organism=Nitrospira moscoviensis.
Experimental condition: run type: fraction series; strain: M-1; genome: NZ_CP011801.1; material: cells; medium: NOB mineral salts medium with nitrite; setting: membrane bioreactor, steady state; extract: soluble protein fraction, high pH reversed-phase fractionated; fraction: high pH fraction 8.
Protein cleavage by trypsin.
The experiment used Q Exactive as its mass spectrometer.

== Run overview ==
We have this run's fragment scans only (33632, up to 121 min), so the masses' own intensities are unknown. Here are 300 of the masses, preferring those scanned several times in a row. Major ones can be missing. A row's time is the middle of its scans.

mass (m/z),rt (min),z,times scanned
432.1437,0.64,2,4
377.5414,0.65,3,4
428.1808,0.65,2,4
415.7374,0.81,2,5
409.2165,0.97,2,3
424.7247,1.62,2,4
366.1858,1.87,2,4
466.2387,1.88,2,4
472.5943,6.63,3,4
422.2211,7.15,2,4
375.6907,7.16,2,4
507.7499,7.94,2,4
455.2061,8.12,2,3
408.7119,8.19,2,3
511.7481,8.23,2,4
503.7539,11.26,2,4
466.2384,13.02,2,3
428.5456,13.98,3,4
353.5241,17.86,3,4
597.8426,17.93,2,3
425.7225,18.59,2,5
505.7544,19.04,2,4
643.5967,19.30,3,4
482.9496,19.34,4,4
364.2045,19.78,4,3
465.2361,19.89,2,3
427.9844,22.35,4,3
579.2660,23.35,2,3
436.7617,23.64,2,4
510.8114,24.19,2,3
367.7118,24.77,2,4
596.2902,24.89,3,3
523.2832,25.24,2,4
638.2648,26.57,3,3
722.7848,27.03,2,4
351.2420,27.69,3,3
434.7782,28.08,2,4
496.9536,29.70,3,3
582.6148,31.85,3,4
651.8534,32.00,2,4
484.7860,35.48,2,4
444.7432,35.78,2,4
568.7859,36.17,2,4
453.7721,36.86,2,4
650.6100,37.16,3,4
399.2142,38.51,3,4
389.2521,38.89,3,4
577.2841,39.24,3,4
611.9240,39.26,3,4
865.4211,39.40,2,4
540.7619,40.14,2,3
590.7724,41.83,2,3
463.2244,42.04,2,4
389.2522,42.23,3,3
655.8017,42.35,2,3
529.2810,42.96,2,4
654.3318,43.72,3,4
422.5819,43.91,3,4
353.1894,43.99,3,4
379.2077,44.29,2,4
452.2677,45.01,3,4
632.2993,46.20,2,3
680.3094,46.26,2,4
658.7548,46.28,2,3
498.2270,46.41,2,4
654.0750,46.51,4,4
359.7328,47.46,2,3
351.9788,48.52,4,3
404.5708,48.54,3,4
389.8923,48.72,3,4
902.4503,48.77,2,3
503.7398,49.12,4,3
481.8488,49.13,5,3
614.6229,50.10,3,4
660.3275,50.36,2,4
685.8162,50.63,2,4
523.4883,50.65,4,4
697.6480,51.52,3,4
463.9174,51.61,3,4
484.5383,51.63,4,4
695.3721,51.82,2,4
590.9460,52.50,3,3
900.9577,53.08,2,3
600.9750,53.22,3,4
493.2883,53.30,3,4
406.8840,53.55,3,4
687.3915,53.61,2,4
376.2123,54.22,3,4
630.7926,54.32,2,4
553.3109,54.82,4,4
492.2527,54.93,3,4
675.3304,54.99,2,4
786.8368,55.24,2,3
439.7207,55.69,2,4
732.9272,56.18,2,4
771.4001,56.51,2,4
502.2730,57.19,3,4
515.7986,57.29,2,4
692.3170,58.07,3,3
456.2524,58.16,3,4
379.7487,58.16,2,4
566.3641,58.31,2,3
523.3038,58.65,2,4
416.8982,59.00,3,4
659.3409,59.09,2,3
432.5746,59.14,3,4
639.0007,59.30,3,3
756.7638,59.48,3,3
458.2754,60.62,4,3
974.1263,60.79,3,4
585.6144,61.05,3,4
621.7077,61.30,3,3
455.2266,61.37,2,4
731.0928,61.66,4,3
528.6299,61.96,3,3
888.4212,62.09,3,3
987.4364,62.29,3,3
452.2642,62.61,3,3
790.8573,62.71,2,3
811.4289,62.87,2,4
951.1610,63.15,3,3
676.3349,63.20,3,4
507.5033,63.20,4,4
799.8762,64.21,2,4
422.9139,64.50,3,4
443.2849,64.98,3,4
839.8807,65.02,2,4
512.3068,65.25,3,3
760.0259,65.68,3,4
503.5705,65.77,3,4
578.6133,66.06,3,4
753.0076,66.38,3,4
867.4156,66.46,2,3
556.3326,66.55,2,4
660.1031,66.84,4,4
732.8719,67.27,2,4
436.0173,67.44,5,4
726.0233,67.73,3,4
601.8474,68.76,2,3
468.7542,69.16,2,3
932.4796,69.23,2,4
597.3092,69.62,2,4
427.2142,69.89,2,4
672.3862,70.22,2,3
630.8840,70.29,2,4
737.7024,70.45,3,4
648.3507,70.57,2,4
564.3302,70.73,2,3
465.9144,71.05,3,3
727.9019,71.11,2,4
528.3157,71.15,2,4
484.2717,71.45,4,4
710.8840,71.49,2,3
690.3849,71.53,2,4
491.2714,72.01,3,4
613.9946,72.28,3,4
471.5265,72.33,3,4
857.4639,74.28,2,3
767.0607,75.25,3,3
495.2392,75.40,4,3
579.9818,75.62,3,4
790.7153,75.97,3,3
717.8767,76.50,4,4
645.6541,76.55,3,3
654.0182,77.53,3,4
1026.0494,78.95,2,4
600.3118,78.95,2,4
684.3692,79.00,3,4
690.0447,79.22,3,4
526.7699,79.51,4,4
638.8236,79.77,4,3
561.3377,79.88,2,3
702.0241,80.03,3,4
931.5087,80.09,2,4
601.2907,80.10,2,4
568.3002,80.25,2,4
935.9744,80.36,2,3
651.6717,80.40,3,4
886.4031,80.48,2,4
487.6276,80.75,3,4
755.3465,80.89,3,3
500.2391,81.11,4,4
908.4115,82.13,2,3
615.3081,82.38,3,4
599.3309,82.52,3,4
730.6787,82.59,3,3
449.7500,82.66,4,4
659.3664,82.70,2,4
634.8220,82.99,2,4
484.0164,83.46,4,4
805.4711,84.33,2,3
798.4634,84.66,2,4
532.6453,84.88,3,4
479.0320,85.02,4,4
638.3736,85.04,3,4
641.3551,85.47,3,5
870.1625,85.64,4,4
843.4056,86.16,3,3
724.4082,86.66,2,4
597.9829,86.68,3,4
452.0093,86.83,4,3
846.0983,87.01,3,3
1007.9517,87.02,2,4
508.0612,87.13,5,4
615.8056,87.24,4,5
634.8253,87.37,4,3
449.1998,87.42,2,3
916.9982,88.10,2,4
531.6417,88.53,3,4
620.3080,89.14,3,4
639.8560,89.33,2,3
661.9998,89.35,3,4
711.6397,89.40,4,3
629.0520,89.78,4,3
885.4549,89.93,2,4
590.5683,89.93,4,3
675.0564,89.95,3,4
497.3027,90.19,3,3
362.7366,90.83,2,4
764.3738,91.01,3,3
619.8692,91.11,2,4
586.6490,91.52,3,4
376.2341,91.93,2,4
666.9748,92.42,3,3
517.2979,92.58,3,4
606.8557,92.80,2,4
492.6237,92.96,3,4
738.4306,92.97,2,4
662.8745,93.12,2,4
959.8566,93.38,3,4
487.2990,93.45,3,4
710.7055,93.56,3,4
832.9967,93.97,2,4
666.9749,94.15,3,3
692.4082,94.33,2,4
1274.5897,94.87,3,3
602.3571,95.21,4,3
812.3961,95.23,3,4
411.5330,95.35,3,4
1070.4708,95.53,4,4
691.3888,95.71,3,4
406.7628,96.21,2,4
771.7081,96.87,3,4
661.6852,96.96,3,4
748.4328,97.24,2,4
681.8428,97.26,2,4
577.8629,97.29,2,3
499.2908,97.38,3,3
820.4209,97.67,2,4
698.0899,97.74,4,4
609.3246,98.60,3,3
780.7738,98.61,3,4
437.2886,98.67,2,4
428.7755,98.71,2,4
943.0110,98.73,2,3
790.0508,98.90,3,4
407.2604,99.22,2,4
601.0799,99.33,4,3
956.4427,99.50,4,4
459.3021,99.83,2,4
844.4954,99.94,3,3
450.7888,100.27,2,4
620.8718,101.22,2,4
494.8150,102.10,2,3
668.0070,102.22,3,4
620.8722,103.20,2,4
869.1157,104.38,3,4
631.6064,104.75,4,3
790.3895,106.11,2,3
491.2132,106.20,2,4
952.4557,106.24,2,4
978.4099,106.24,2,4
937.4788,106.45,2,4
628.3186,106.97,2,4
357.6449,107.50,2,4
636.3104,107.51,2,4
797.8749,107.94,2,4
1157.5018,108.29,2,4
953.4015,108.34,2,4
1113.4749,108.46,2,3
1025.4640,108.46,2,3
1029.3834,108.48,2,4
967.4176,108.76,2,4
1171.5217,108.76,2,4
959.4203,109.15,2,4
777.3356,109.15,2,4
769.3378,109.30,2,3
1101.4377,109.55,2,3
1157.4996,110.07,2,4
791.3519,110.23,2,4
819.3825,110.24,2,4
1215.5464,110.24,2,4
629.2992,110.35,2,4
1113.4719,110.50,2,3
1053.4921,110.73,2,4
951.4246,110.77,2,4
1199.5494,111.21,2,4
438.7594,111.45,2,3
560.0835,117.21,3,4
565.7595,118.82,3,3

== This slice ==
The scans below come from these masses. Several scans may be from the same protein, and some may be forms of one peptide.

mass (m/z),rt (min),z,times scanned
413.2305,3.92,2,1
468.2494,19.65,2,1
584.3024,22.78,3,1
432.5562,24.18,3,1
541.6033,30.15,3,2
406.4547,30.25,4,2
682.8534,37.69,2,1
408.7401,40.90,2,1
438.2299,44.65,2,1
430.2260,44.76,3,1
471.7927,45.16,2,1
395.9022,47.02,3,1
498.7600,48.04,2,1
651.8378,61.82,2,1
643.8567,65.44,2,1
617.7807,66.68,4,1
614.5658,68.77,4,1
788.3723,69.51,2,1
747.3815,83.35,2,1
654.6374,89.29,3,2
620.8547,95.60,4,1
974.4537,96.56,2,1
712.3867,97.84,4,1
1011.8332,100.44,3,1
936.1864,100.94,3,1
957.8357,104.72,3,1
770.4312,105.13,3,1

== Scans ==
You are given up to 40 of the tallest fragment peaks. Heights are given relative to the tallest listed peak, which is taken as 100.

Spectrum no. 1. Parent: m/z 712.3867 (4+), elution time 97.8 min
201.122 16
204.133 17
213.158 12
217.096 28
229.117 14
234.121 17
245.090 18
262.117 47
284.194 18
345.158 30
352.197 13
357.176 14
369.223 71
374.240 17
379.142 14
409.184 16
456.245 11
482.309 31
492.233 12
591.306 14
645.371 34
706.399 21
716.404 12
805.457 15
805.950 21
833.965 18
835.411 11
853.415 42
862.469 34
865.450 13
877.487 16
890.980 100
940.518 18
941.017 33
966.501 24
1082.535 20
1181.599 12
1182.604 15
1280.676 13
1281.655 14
Rank 1: EGHPLTFAIVGGGPTGVELAGALAEIGRR via the M+1 peak (90%)
Protein: NADH:ubiquinone reductase (non-electrogenic) (ndh, A0A0K2GB79)
Peak assignments: y14(2+) = 706.399 | y16(2+) = 805.457 | y17(2+) = 833.965 | y18(2+) = 862.469 | y19(2+) = 890.980 | y20(2+) = 940.518 | b8 = 853.415 | b9 = 966.501 | b8-H2O = 835.411 | int AIV = 284.194 | y20(2+) isotope = 941.017

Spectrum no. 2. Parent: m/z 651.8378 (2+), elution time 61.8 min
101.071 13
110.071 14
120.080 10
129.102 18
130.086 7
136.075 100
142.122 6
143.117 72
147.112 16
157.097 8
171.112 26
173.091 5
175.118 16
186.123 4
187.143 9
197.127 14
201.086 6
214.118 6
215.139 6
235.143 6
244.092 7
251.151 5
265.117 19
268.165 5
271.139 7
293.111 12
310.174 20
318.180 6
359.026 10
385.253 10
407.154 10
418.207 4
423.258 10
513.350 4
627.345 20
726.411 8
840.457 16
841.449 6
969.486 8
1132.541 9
Rank 1: AVYENVGFIYK (99%)
Protein: Putative nitrate ABC transporter, nitrate binding protein NrtA (NITMOv2_1271, A0A0K2GA00)
Peak assignments: y1 = 147.112 | y2 = 310.174 | y3 = 423.258 | y5 = 627.345 | y6 = 726.411 | y7 = 840.457 | b2 = 171.112 | y1-H2O = 129.102 | y1-NH3 = 130.086 | a2 = 143.117 | int VG = 157.097 | int NV-CO = 186.123 | int NV = 214.118 | int EN = 244.092 | int YE-CO = 265.117 | int NVG = 271.139 | int YE = 293.111 | int GFI = 318.180 | int YEN = 407.154 | int NVGF = 418.207 | F immonium = 120.080 | Y immonium = 136.075

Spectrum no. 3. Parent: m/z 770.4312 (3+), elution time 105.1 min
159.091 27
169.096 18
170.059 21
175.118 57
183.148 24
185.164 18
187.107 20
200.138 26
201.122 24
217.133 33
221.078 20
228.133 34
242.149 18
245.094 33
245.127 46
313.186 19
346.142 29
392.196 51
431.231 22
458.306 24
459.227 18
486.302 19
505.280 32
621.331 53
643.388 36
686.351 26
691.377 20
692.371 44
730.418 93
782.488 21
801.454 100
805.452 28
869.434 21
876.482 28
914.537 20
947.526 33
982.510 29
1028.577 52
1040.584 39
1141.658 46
Rank 1: ALGAIGDEAALPALVAALAPTFTR (90%)
Protein: HEAT repeat domain-containing protein (NITMOv2_4498, A0A0K2GJS3)
Peak assignments: y1 = 175.118 | y5 = 621.331 | y6 = 692.371 | y7 = 805.452 | y8 = 876.482 | y9 = 947.526 | b3 = 242.149 | b4 = 313.186 | b10 = 869.434 | b11 = 982.510 | y10-H2O = 1028.577 | y11-H2O = 1141.658

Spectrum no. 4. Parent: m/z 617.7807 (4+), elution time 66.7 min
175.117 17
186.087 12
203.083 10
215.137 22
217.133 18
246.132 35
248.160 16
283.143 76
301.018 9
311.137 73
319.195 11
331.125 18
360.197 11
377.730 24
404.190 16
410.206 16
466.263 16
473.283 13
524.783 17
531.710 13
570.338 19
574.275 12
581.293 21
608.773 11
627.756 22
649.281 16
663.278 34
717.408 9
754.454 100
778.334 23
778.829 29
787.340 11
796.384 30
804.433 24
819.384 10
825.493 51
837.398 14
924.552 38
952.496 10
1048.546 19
Rank 1: EIWDRHPC(+57.02)C(+57.02)AFTVSQDFATK (90%)
Protein: Putative nitrate ABC transporter, nitrate binding protein NrtA (NITMOv2_1271, A0A0K2GA00)
Peak assignments: y2 = 248.160 | y3 = 319.195 | y4 = 466.263 | y5 = 581.293 | y7 = 796.384 | b6 = 837.398 | b9(2+) = 627.756 | b10(2+) = 663.278 | b12(2+) = 787.340 | b6-H2O = 819.384 | b6-H2O(2+) = 410.206 | b12-H2O(2+) = 778.334 | b12-NH3(2+) = 778.829 | a2 = 215.137 | int SQD = 331.125
Probably mixed in: GQPFSFPLGAGR (2+), giving y1 = 175.117 | b2 = 186.087 | y4 = 360.197 | y5 = 473.283 | y6 = 570.338 | y8 = 804.433

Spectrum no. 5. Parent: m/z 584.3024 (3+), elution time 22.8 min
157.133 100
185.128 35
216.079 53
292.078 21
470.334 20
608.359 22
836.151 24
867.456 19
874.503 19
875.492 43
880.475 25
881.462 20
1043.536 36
Rank 1: AIVDATHYASNPAHRK (90%)
Protein: Putative nitrate ABC transporter, nitrate binding protein NrtA (NITMOv2_1271, A0A0K2GA00)
Peak assignments: y5 = 608.359 | y8 = 880.475 | y9 = 1043.536 | b2 = 185.128 | a2 = 157.133

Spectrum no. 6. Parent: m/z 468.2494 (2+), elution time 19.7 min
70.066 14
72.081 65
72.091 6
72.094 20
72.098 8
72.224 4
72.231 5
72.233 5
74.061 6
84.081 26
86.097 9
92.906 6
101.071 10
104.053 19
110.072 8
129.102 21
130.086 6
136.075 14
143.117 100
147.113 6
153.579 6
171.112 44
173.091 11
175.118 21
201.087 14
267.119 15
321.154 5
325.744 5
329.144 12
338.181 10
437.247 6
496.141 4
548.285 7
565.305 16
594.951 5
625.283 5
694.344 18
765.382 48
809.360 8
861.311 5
Rank 1: AVAEQVYR (99%)
Protein: Putative nitrate ABC transporter, nitrate binding protein NrtA (NITMOv2_1271, A0A0K2GA00)
Peak assignments: y1 = 175.118 | y2 = 338.181 | y3 = 437.247 | y4 = 565.305 | y5 = 694.344 | y6 = 765.382 | b2 = 171.112 | y2-NH3 = 321.154 | a2 = 143.117 | int AE-CO = 173.091 | int AE = 201.087 | int AEQ = 329.144 | V immonium = 72.081 | Q immonium = 101.071 | Y immonium = 136.075

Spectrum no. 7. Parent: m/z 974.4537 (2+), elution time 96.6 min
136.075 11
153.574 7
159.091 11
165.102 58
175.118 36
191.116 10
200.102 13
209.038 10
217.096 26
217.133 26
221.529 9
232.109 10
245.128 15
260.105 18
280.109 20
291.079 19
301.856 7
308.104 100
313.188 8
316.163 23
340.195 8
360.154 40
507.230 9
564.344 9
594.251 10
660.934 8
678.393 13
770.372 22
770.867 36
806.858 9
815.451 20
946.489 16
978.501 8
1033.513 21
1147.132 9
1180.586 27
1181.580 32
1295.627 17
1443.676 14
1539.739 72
Rank 1: FC(+57.02)VPFDFSMHNYLLR via the M+2 peak (99%)
Protein: Putative nitrate ABC transporter, nitrate binding protein NrtA (NITMOv2_1271, A0A0K2GA00)
Peak assignments: y1 = 175.118 | y4 = 564.344 | y5 = 678.393 | y6 = 815.451 | y7 = 946.489 | y8 = 1033.513 | y9 = 1180.586 | y10 = 1295.627 | y12 = 1539.739 | y12(2+) = 770.372 | b2 = 308.104 | a2 = 280.109 | int PF-CO = 217.133 | int C(+57.02)V-CO = 232.109 | int PF = 245.128 | int C(+57.02)V = 260.105 | int PFD = 360.154 | int PFDFS = 594.251 | Y immonium = 136.075 | y12(2+) isotope = 770.867 | y9 isotope = 1181.580

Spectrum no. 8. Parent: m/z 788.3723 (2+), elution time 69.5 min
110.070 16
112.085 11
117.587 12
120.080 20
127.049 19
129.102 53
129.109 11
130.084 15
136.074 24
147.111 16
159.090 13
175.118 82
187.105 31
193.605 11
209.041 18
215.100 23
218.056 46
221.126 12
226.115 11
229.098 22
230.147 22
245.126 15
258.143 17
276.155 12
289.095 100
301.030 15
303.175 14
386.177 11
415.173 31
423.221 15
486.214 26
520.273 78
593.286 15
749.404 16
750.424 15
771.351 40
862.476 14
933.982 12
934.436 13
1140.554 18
Rank 1: C(+57.02)GAFDYITKPFEK (99%)
Protein: Sigma54 dependent transcriptional regulator (NITMOv2_4539, A0A0K2GIZ2)
Peak assignments: y1 = 147.111 | y2 = 276.155 | y3 = 423.221 | y4 = 520.273 | y6 = 749.404 | b2 = 218.056 | b3 = 289.095 | y1-H2O = 129.102 | y1-NH3 = 130.084 | y2-H2O = 258.143 | F immonium = 120.080 | Y immonium = 136.074

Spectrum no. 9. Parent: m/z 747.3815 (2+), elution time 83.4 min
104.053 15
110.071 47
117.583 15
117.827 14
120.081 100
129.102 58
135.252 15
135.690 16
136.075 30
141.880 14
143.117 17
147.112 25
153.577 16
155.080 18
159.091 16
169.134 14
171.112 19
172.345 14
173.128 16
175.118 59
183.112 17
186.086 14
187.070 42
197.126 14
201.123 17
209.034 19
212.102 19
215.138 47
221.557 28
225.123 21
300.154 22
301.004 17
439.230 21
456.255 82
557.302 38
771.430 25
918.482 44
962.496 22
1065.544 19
Rank 1: ELGEFFTLTPPSR (90%)
Protein: Protein nucleotidyltransferase YdiU (ydiU, A0A0K2GK34)
Peak assignments: y1 = 175.118 | y4 = 456.255 | y5 = 557.302 | y7 = 771.430 | b3 = 300.154 | y4-NH3 = 439.230 | b2-H2O = 225.123 | a2 = 215.138 | F immonium = 120.081

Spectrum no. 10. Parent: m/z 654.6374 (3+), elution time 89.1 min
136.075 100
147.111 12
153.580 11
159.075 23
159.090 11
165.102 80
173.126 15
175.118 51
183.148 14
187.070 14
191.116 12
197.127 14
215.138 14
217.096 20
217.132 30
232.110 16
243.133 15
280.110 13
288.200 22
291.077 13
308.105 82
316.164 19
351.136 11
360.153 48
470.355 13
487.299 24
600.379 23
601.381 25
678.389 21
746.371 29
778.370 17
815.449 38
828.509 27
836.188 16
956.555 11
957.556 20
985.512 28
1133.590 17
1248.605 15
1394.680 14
Rank 1: FC(+57.02)VPFDFSM(+15.99)HNYLLR (90%)
Protein: Putative nitrate ABC transporter, nitrate binding protein NrtA (NITMOv2_1271, A0A0K2GA00)
Peak assignments: y1 = 175.118 | y2 = 288.200 | y5 = 678.389 | y6 = 815.449 | y12(2+) = 778.370 | b2 = 308.105 | y8-CH4SO = 985.512 | y11-CH4SO = 1394.680 | y12-CH4SO(2+) = 746.371 | a2 = 280.110 | int PFD = 360.153 | Y immonium = 136.075

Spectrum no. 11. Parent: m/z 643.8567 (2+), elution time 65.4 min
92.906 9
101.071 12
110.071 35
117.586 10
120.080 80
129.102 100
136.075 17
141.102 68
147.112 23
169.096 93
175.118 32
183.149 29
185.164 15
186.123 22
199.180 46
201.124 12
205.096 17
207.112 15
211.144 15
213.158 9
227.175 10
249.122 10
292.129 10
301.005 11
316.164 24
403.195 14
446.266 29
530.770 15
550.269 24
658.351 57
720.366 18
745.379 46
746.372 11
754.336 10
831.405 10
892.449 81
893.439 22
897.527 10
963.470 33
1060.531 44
Rank 1: ILPAFSPDLSAR (99%)
Protein: NADH:ubiquinone reductase (non-electrogenic) (ndh, A0A0K2GB79)
Peak assignments: y1 = 175.118 | y4 = 446.266 | y6 = 658.351 | y7 = 745.379 | y8 = 892.449 | y9 = 963.470 | y10 = 1060.531 | y10(2+) = 530.770 | b2 = 227.175 | y3-NH3 = 316.164 | a2 = 199.180 | int PA-CO = 141.102 | int PA = 169.096 | int LP-CO = 183.149 | int LS = 201.124 | int LP = 211.144 | int PAFS = 403.195 | F immonium = 120.080

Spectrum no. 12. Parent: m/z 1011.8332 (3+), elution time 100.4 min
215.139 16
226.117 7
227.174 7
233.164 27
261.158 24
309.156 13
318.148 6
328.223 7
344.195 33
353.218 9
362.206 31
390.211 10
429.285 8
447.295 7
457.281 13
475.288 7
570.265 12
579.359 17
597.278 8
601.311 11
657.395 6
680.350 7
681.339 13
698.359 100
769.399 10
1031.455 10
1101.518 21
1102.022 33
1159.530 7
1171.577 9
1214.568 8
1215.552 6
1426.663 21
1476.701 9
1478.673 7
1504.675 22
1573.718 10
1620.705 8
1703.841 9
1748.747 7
Rank 1: LFTLLQDPFTDRPGMEPYAAAPPNWGK via the M+1 peak (90%)
Protein: Protein nucleotidyltransferase YdiU (ydiU, A0A0K2GK34)
Peak assignments: y3 = 390.211 | y5 = 601.311 | y6 = 698.359 | y7 = 769.399 | y11 = 1171.577 | y20(2+) = 1101.518 | b2 = 261.158 | b3 = 362.206 | b4 = 475.288 | b3-H2O = 344.195 | b4-H2O = 457.281 | a2 = 233.164 | a4 = 447.295 | int TL = 215.139 | int LL = 227.174 | int PPN = 309.156 | int TLL = 328.223 | y20(2+) isotope = 1102.022

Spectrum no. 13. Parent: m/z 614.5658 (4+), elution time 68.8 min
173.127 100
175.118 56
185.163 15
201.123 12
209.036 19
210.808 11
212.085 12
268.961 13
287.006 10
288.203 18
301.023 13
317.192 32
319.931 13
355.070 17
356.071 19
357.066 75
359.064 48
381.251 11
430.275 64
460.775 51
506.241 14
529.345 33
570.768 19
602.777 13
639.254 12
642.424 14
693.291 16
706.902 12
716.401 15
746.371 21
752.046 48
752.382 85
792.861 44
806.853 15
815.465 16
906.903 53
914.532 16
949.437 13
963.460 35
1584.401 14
Rank 1: TVEDELPRREDEDVELVIAAR via the M+1 peak (90%)
Protein: Sigma54 dependent transcriptional regulator (NITMOv2_4539, A0A0K2GIZ2)
Peak assignments: y1 = 175.118 | y3 = 317.192 | y4 = 430.275 | y5 = 529.345 | y6 = 642.424 | y19(3+) = 752.046 | b2 = 201.123 | b13(2+) = 792.861 | b15(2+) = 906.903 | b16(2+) = 963.460 | a2 = 173.127 | y19(3+) isotope = 752.382

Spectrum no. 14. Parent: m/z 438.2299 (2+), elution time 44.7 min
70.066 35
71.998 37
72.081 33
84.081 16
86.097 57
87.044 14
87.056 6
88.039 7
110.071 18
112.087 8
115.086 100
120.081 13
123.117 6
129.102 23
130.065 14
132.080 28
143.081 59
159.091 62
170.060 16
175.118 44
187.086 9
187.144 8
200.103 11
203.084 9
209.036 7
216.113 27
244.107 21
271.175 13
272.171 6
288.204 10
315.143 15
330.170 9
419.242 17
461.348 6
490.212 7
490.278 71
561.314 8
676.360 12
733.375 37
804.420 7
Rank 1: AAGWAMIR (99%)
Protein: Putative nitrate ABC transporter, nitrate binding protein NrtA (NITMOv2_1271, A0A0K2GA00)
Peak assignments: y1 = 175.118 | y2 = 288.204 | y3 = 419.242 | y4 = 490.278 | y5 = 676.360 | y6 = 733.375 | y7 = 804.420 | b2 = 143.081 | b3 = 200.103 | y2-NH3 = 271.175 | y5-NH3(2+) = 330.170 | a2 = 115.086 | int AM = 203.084 | int GW-CO = 216.113 | int GW = 244.107 | int AGW = 315.143 | L/I immonium = 86.097 | R-NH3 immonium = 112.087 | W immonium = 159.091

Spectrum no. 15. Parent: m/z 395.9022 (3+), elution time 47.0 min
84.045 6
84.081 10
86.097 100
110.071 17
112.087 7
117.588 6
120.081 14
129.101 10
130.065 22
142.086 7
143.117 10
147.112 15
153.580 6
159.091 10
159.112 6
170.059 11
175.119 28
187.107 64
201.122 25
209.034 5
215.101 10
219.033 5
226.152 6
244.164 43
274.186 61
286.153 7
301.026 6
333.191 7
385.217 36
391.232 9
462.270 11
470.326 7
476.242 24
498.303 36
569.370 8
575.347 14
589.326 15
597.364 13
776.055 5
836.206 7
Rank 1: RIDLVISDVR (99%)
Protein: Sigma54 dependent transcriptional regulator (NITMOv2_4539, A0A0K2GIZ2)
Peak assignments: y1 = 175.119 | y2 = 274.186 | y4 = 476.242 | y5 = 589.326 | b3 = 385.217 | b4 = 498.303 | b5 = 597.364 | a5 = 569.370 | int DV-CO = 187.107 | int IS = 201.122 | int DV = 215.101 | L/I immonium = 86.097 | R-NH3 immonium = 112.087

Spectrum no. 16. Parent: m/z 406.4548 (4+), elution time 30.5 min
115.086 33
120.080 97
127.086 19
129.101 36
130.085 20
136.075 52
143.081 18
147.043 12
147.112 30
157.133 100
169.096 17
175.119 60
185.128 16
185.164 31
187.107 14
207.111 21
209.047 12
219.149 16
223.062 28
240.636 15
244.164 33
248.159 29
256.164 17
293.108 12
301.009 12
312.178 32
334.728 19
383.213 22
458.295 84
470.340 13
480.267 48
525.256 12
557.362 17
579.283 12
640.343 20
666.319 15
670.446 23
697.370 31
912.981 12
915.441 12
Relative to scan 5, this peptide measures about 128.10 Da lighter. Recurring here: that scan's b2. Moved by the same mass: that scan's y5 to 480.267 (y4 here), y9 to 915.441 (y8 here).
Rank 1: AIVDATHYASNPAHR (90%)
Protein: Putative nitrate ABC transporter, nitrate binding protein NrtA (NITMOv2_1271, A0A0K2GA00)
Peak assignments: y1 = 175.119 | y2 = 312.178 | y3 = 383.213 | y4 = 480.267 | y4(2+) = 240.636 | y8 = 915.441 | b2 = 185.128 | a2 = 157.133 | Y immonium = 136.075

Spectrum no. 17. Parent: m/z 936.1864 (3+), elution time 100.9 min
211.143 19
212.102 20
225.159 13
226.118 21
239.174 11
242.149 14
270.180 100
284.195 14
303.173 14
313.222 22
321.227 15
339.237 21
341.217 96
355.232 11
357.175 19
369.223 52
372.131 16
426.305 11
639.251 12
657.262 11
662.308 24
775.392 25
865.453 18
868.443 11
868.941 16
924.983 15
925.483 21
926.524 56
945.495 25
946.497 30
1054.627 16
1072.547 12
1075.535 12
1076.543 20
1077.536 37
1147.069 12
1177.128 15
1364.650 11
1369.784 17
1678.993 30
Rank 1: GIVAIPNC(+57.02)TTTPLVMALKPLQDAVGVK (90%)
Protein: Aspartate-semialdehyde dehydrogenase (asd, A0A0K2G9M1)
Peak assignments: y9 = 926.524 | y10 = 1054.627 | y13 = 1369.784 | y16 = 1678.993 | y22(2+) = 1177.128 | b3 = 270.180 | b4 = 341.217 | a4 = 313.222 | int IVA = 284.195 | int LKP = 339.237 | int LQD = 357.175 | int PNC(+57.02) = 372.131

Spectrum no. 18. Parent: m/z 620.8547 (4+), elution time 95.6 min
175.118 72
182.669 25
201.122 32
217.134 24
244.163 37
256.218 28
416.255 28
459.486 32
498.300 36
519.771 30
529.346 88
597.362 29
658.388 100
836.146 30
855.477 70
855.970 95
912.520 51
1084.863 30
Compared with scan 15, this peptide measures about 1294.70 Da heavier. Recurring here: scan 15's b4, b5 and y1.
Rank 1: RIDLVISDVRLPGMSGIELLQR (90%)
Protein: Sigma54 dependent transcriptional regulator (NITMOv2_4539, A0A0K2GIZ2)
Peak assignments: y1 = 175.118 | y3 = 416.255 | y4 = 529.346 | y5 = 658.388 | b4 = 498.300 | b5 = 597.362 | b8 = 912.520 | b16(2+) = 855.477 | int IS = 201.122

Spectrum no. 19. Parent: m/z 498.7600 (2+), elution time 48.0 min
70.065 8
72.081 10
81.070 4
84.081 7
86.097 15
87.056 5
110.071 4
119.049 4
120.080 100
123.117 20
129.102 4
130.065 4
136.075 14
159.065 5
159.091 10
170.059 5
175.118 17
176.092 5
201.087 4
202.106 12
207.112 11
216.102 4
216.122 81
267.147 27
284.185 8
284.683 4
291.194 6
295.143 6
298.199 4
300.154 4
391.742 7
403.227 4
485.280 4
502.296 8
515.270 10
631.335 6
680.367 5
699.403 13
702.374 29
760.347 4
Rank 1: FFAEVVER (99%)
Protein: Protein nucleotidyltransferase YdiU (ydiU, A0A0K2GK34)
Peak assignments: y1 = 175.118 | y3 = 403.227 | y4 = 502.296 | y5 = 631.335 | y6 = 702.374 | b2 = 295.143 | a2 = 267.147 | int AE = 201.087 | int AEV = 300.154 | V immonium = 72.081 | F immonium = 120.080

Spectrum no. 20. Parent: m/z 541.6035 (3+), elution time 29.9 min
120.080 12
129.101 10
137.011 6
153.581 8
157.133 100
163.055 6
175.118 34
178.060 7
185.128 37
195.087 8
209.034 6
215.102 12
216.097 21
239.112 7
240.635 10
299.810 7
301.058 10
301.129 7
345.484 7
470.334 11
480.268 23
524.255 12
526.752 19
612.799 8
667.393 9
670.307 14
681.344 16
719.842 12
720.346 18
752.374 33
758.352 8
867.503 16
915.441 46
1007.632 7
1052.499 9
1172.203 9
The same neutral mass as scan 16, at another charge. Recurring here: scan 16's b2, y1, y4, y4(2+) and y8.
Rank 1: AIVDATHYASNPAHR (99%)
Protein: Putative nitrate ABC transporter, nitrate binding protein NrtA (NITMOv2_1271, A0A0K2GA00)
Peak assignments: y1 = 175.118 | y4 = 480.268 | y4(2+) = 240.635 | y6 = 681.344 | y7 = 752.374 | y8 = 915.441 | y9 = 1052.499 | y9(2+) = 526.752 | y11(2+) = 612.799 | y12(2+) = 670.307 | y13(2+) = 719.842 | b2 = 185.128 | a2 = 157.133 | int VD = 215.102 | int TH = 239.112 | int HY = 301.129 | y13(2+) isotope = 720.346

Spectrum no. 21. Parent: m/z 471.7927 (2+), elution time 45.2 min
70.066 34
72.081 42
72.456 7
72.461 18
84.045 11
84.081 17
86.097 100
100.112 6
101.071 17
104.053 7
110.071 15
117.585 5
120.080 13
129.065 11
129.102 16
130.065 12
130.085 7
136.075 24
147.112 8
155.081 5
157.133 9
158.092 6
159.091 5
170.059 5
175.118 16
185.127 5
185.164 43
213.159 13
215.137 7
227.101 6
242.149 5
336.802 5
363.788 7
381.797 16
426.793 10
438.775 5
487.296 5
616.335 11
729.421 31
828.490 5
Rank 1: unidentified

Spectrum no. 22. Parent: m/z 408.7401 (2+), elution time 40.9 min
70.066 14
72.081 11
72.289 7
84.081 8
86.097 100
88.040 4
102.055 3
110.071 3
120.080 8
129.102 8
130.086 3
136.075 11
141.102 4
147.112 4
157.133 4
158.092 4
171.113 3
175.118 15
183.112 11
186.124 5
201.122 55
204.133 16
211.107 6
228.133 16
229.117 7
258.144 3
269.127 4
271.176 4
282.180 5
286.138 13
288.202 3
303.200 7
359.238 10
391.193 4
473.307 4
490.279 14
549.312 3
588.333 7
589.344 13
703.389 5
Rank 1: LNVMAIR (99%)
Protein: Sigma54 dependent transcriptional regulator (NITMOv2_4539, A0A0K2GIZ2)
Peak assignments: y1 = 175.118 | y2 = 288.202 | y3 = 359.238 | y4 = 490.279 | y5 = 589.344 | y6 = 703.389 | b2 = 228.133 | y1-NH3 = 158.092 | y2-NH3 = 271.176 | b2-NH3 = 211.107 | V immonium = 72.081 | L/I immonium = 86.097

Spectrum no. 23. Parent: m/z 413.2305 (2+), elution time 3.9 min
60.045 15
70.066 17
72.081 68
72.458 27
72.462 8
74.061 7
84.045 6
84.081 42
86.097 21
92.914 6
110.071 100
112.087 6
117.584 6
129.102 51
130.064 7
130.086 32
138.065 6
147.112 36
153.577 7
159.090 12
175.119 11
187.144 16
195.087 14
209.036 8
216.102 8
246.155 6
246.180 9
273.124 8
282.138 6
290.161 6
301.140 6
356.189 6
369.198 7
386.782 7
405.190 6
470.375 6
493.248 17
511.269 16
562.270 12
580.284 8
Rank 1: HGLNASVK (99%)
Protein: Putative nitrate ABC transporter, nitrate binding protein NrtA (NITMOv2_1271, A0A0K2GA00)
Peak assignments: y1 = 147.112 | y2 = 246.180 | b2 = 195.087 | b5 = 493.248 | b6 = 580.284 | y1-H2O = 129.102 | y1-NH3 = 130.086 | b3-H2O = 290.161 | b4-NH3 = 405.190 | b6-H2O = 562.270 | int GLNA = 356.189 | S immonium = 60.045 | V immonium = 72.081 | K-NH3 immonium = 84.081 | L/I immonium = 86.097 | H immonium = 110.071

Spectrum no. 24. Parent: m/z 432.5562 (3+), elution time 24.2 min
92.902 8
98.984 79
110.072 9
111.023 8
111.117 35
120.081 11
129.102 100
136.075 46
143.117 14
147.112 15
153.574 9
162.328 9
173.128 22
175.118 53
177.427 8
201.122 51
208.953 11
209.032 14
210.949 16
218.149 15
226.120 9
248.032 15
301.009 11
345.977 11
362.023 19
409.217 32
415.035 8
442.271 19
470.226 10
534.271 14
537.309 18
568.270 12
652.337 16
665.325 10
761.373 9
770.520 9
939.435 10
Rank 1: DLKDATDKYAR (99%)
Protein: Protein nucleotidyltransferase YdiU (ydiU, A0A0K2GK34)
Peak assignments: y1 = 175.118 | y3 = 409.217 | y4 = 537.309 | y5 = 652.337 | y8 = 939.435 | y8(2+) = 470.226 | y9(2+) = 534.271 | a2 = 201.122 | Y immonium = 136.075

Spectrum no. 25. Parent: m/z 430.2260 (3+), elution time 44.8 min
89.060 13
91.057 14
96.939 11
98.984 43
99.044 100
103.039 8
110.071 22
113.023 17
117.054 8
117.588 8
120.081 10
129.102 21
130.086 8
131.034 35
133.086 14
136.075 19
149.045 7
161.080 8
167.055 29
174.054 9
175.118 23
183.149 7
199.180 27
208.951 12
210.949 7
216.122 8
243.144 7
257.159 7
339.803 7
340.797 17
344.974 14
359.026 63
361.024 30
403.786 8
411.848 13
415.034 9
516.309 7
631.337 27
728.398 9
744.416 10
Rank 1: no confident match

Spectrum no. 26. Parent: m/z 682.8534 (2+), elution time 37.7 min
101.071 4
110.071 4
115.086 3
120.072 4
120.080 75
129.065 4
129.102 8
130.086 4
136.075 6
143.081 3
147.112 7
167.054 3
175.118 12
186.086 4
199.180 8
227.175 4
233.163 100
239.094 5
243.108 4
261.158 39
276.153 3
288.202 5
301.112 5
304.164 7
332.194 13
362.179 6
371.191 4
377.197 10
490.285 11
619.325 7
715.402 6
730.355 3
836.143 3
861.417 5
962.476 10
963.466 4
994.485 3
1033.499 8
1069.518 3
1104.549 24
Rank 1: FIAATNQELTEK (99%)
Protein: Sigma54 dependent transcriptional regulator (NITMOv2_4539, A0A0K2GIZ2)
Peak assignments: y1 = 147.112 | y2 = 276.153 | y3 = 377.197 | y4 = 490.285 | y5 = 619.325 | y7 = 861.417 | y8 = 962.476 | y9 = 1033.499 | y10 = 1104.549 | b2 = 261.158 | b3 = 332.194 | y1-H2O = 129.102 | y1-NH3 = 130.086 | y6-NH3 = 730.355 | a2 = 233.163 | int AA-CO = 115.086 | int AA = 143.081 | int NQ = 243.108 | int QEL = 371.191 | Q immonium = 101.071 | F immonium = 120.080

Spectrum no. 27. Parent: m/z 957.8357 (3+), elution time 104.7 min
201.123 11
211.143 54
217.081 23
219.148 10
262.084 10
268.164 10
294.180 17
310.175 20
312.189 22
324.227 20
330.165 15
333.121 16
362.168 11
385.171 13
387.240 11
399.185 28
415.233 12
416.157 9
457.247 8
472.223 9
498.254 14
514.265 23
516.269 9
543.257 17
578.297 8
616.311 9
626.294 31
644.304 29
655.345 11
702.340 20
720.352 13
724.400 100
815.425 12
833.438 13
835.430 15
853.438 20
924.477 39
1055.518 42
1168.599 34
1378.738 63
Rank 1: TDLSVGFIP(+15.99)ITC(+57.02)ATPIIMAEPLGFYK via the M+1 peak (90%)
Protein: Putative nitrate ABC transporter, nitrate binding protein NrtA (NITMOv2_1271, A0A0K2GA00)
Peak assignments: y2 = 310.175 | y3 = 457.247 | y4 = 514.265 | y6 = 724.400 | y7 = 853.438 | y8 = 924.477 | y9 = 1055.518 | y10 = 1168.599 | y12 = 1378.738 | b2 = 217.081 | b3 = 330.165 | b5 = 516.269 | b7 = 720.352 | b8 = 833.438 | y7-H2O = 835.430 | b4-H2O = 399.185 | b5-H2O = 498.254 | b7-H2O = 702.340 | b8-H2O = 815.425 | int LS = 201.123 | int PI = 211.143 | int TC(+57.02) = 262.084 | int PLG = 268.164 | int TPI-H2O = 294.180 | int TPI = 312.189 | int PII = 324.227 | int TC(+57.02)A = 333.121 | int PLGF = 415.233 | int PLGFY = 578.297 | int PIIMAE = 655.345

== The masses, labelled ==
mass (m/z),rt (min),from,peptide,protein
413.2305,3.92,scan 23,HGLNASVK,"Putative nitrate ABC transporter, nitrate binding protein NrtA (A0A0K2GA00)"
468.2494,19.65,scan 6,AVAEQVYR,"Putative nitrate ABC transporter, nitrate binding protein NrtA (A0A0K2GA00)"
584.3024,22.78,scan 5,AIVDATHYASNPAHRK,"Putative nitrate ABC transporter, nitrate binding protein NrtA (A0A0K2GA00)"
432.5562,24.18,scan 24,DLKDATDKYAR,ydiU
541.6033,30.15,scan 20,AIVDATHYASNPAHR,"Putative nitrate ABC transporter, nitrate binding protein NrtA (A0A0K2GA00)"
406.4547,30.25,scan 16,AIVDATHYASNPAHR,"Putative nitrate ABC transporter, nitrate binding protein NrtA (A0A0K2GA00)"
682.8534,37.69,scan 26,FIAATNQELTEK,Sigma54 dependent transcriptional regulator (A0A0K2GIZ2)
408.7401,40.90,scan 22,LNVMAIR,Sigma54 dependent transcriptional regulator (A0A0K2GIZ2)
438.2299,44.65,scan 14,AAGWAMIR,"Putative nitrate ABC transporter, nitrate binding protein NrtA (A0A0K2GA00)"
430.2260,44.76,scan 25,no label,-
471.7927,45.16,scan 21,no label,-
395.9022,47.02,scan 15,RIDLVISDVR,Sigma54 dependent transcriptional regulator (A0A0K2GIZ2)
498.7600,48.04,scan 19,FFAEVVER,ydiU
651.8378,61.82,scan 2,AVYENVGFIYK,"Putative nitrate ABC transporter, nitrate binding protein NrtA (A0A0K2GA00)"
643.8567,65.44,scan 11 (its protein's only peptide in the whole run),ILPAFSPDLSAR,ndh (rests on one peptide)
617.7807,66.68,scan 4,EIWDRHPC(+57.02)C(+57.02)AFTVSQDFATK,"Putative nitrate ABC transporter, nitrate binding protein NrtA (A0A0K2GA00)"
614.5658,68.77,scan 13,TVEDELPRREDEDVELVIAAR via the M+1 peak,Sigma54 dependent transcriptional regulator (A0A0K2GIZ2)
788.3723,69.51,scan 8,C(+57.02)GAFDYITKPFEK,Sigma54 dependent transcriptional regulator (A0A0K2GIZ2)
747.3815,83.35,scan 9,ELGEFFTLTPPSR,ydiU
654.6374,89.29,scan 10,FC(+57.02)VPFDFSM(+15.99)HNYLLR,"Putative nitrate ABC transporter, nitrate binding protein NrtA (A0A0K2GA00)"
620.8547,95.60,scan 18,RIDLVISDVRLPGMSGIELLQR,Sigma54 dependent transcriptional regulator (A0A0K2GIZ2)
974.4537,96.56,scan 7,FC(+57.02)VPFDFSMHNYLLR via the M+2 peak,"Putative nitrate ABC transporter, nitrate binding protein NrtA (A0A0K2GA00)"
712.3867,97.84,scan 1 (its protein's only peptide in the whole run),EGHPLTFAIVGGGPTGVELAGALAEIGRR via the M+1 peak,ndh (rests on one peptide)
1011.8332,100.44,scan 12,LFTLLQDPFTDRPGMEPYAAAPPNWGK via the M+1 peak,ydiU
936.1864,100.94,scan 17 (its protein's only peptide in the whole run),GIVAIPNC(+57.02)TTTPLVMALKPLQDAVGVK,asd (rests on one peptide)
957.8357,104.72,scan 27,TDLSVGFIP(+15.99)ITC(+57.02)ATPIIMAEPLGFYK via the M+1 peak,"Putative nitrate ABC transporter, nitrate binding protein NrtA (A0A0K2GA00)"
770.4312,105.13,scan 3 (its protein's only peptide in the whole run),ALGAIGDEAALPALVAALAPTFTR,HEAT repeat domain-containing protein (A0A0K2GJS3) (rests on one peptide)

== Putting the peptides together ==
- Scans 1 and 11: 2 peptides of NADH:ubiquinone reductase (non-electrogenic) (ndh, A0A0K2GB79). These scans cover residues 145-173 and 198-209 of its 418 residues.
- Scans 2, 4, 5, 6, 7, 10, 14, 16, 20, 23 and 27: 9 peptides of Putative nitrate ABC transporter, nitrate binding protein NrtA (NITMOv2_1271, A0A0K2GA00). These scans cover residues 103-128, 130-137, 139-146, 211-225, 271-281, 285-304, 315-330 and 403-410 of its 458 residues.
- Scans 8, 13, 15, 18, 22 and 26: 6 peptides of Sigma54 dependent transcriptional regulator (NITMOv2_4539, A0A0K2GIZ2). These scans cover residues 27-47, 59-80, 108-120, 290-301 and 315-321 of its 472 residues.
- Scans 9, 12, 19 and 24: 4 peptides of Protein nucleotidyltransferase YdiU (ydiU, A0A0K2GK34). These scans cover residues 215-233, 374-386 and 463-489 of its 497 residues.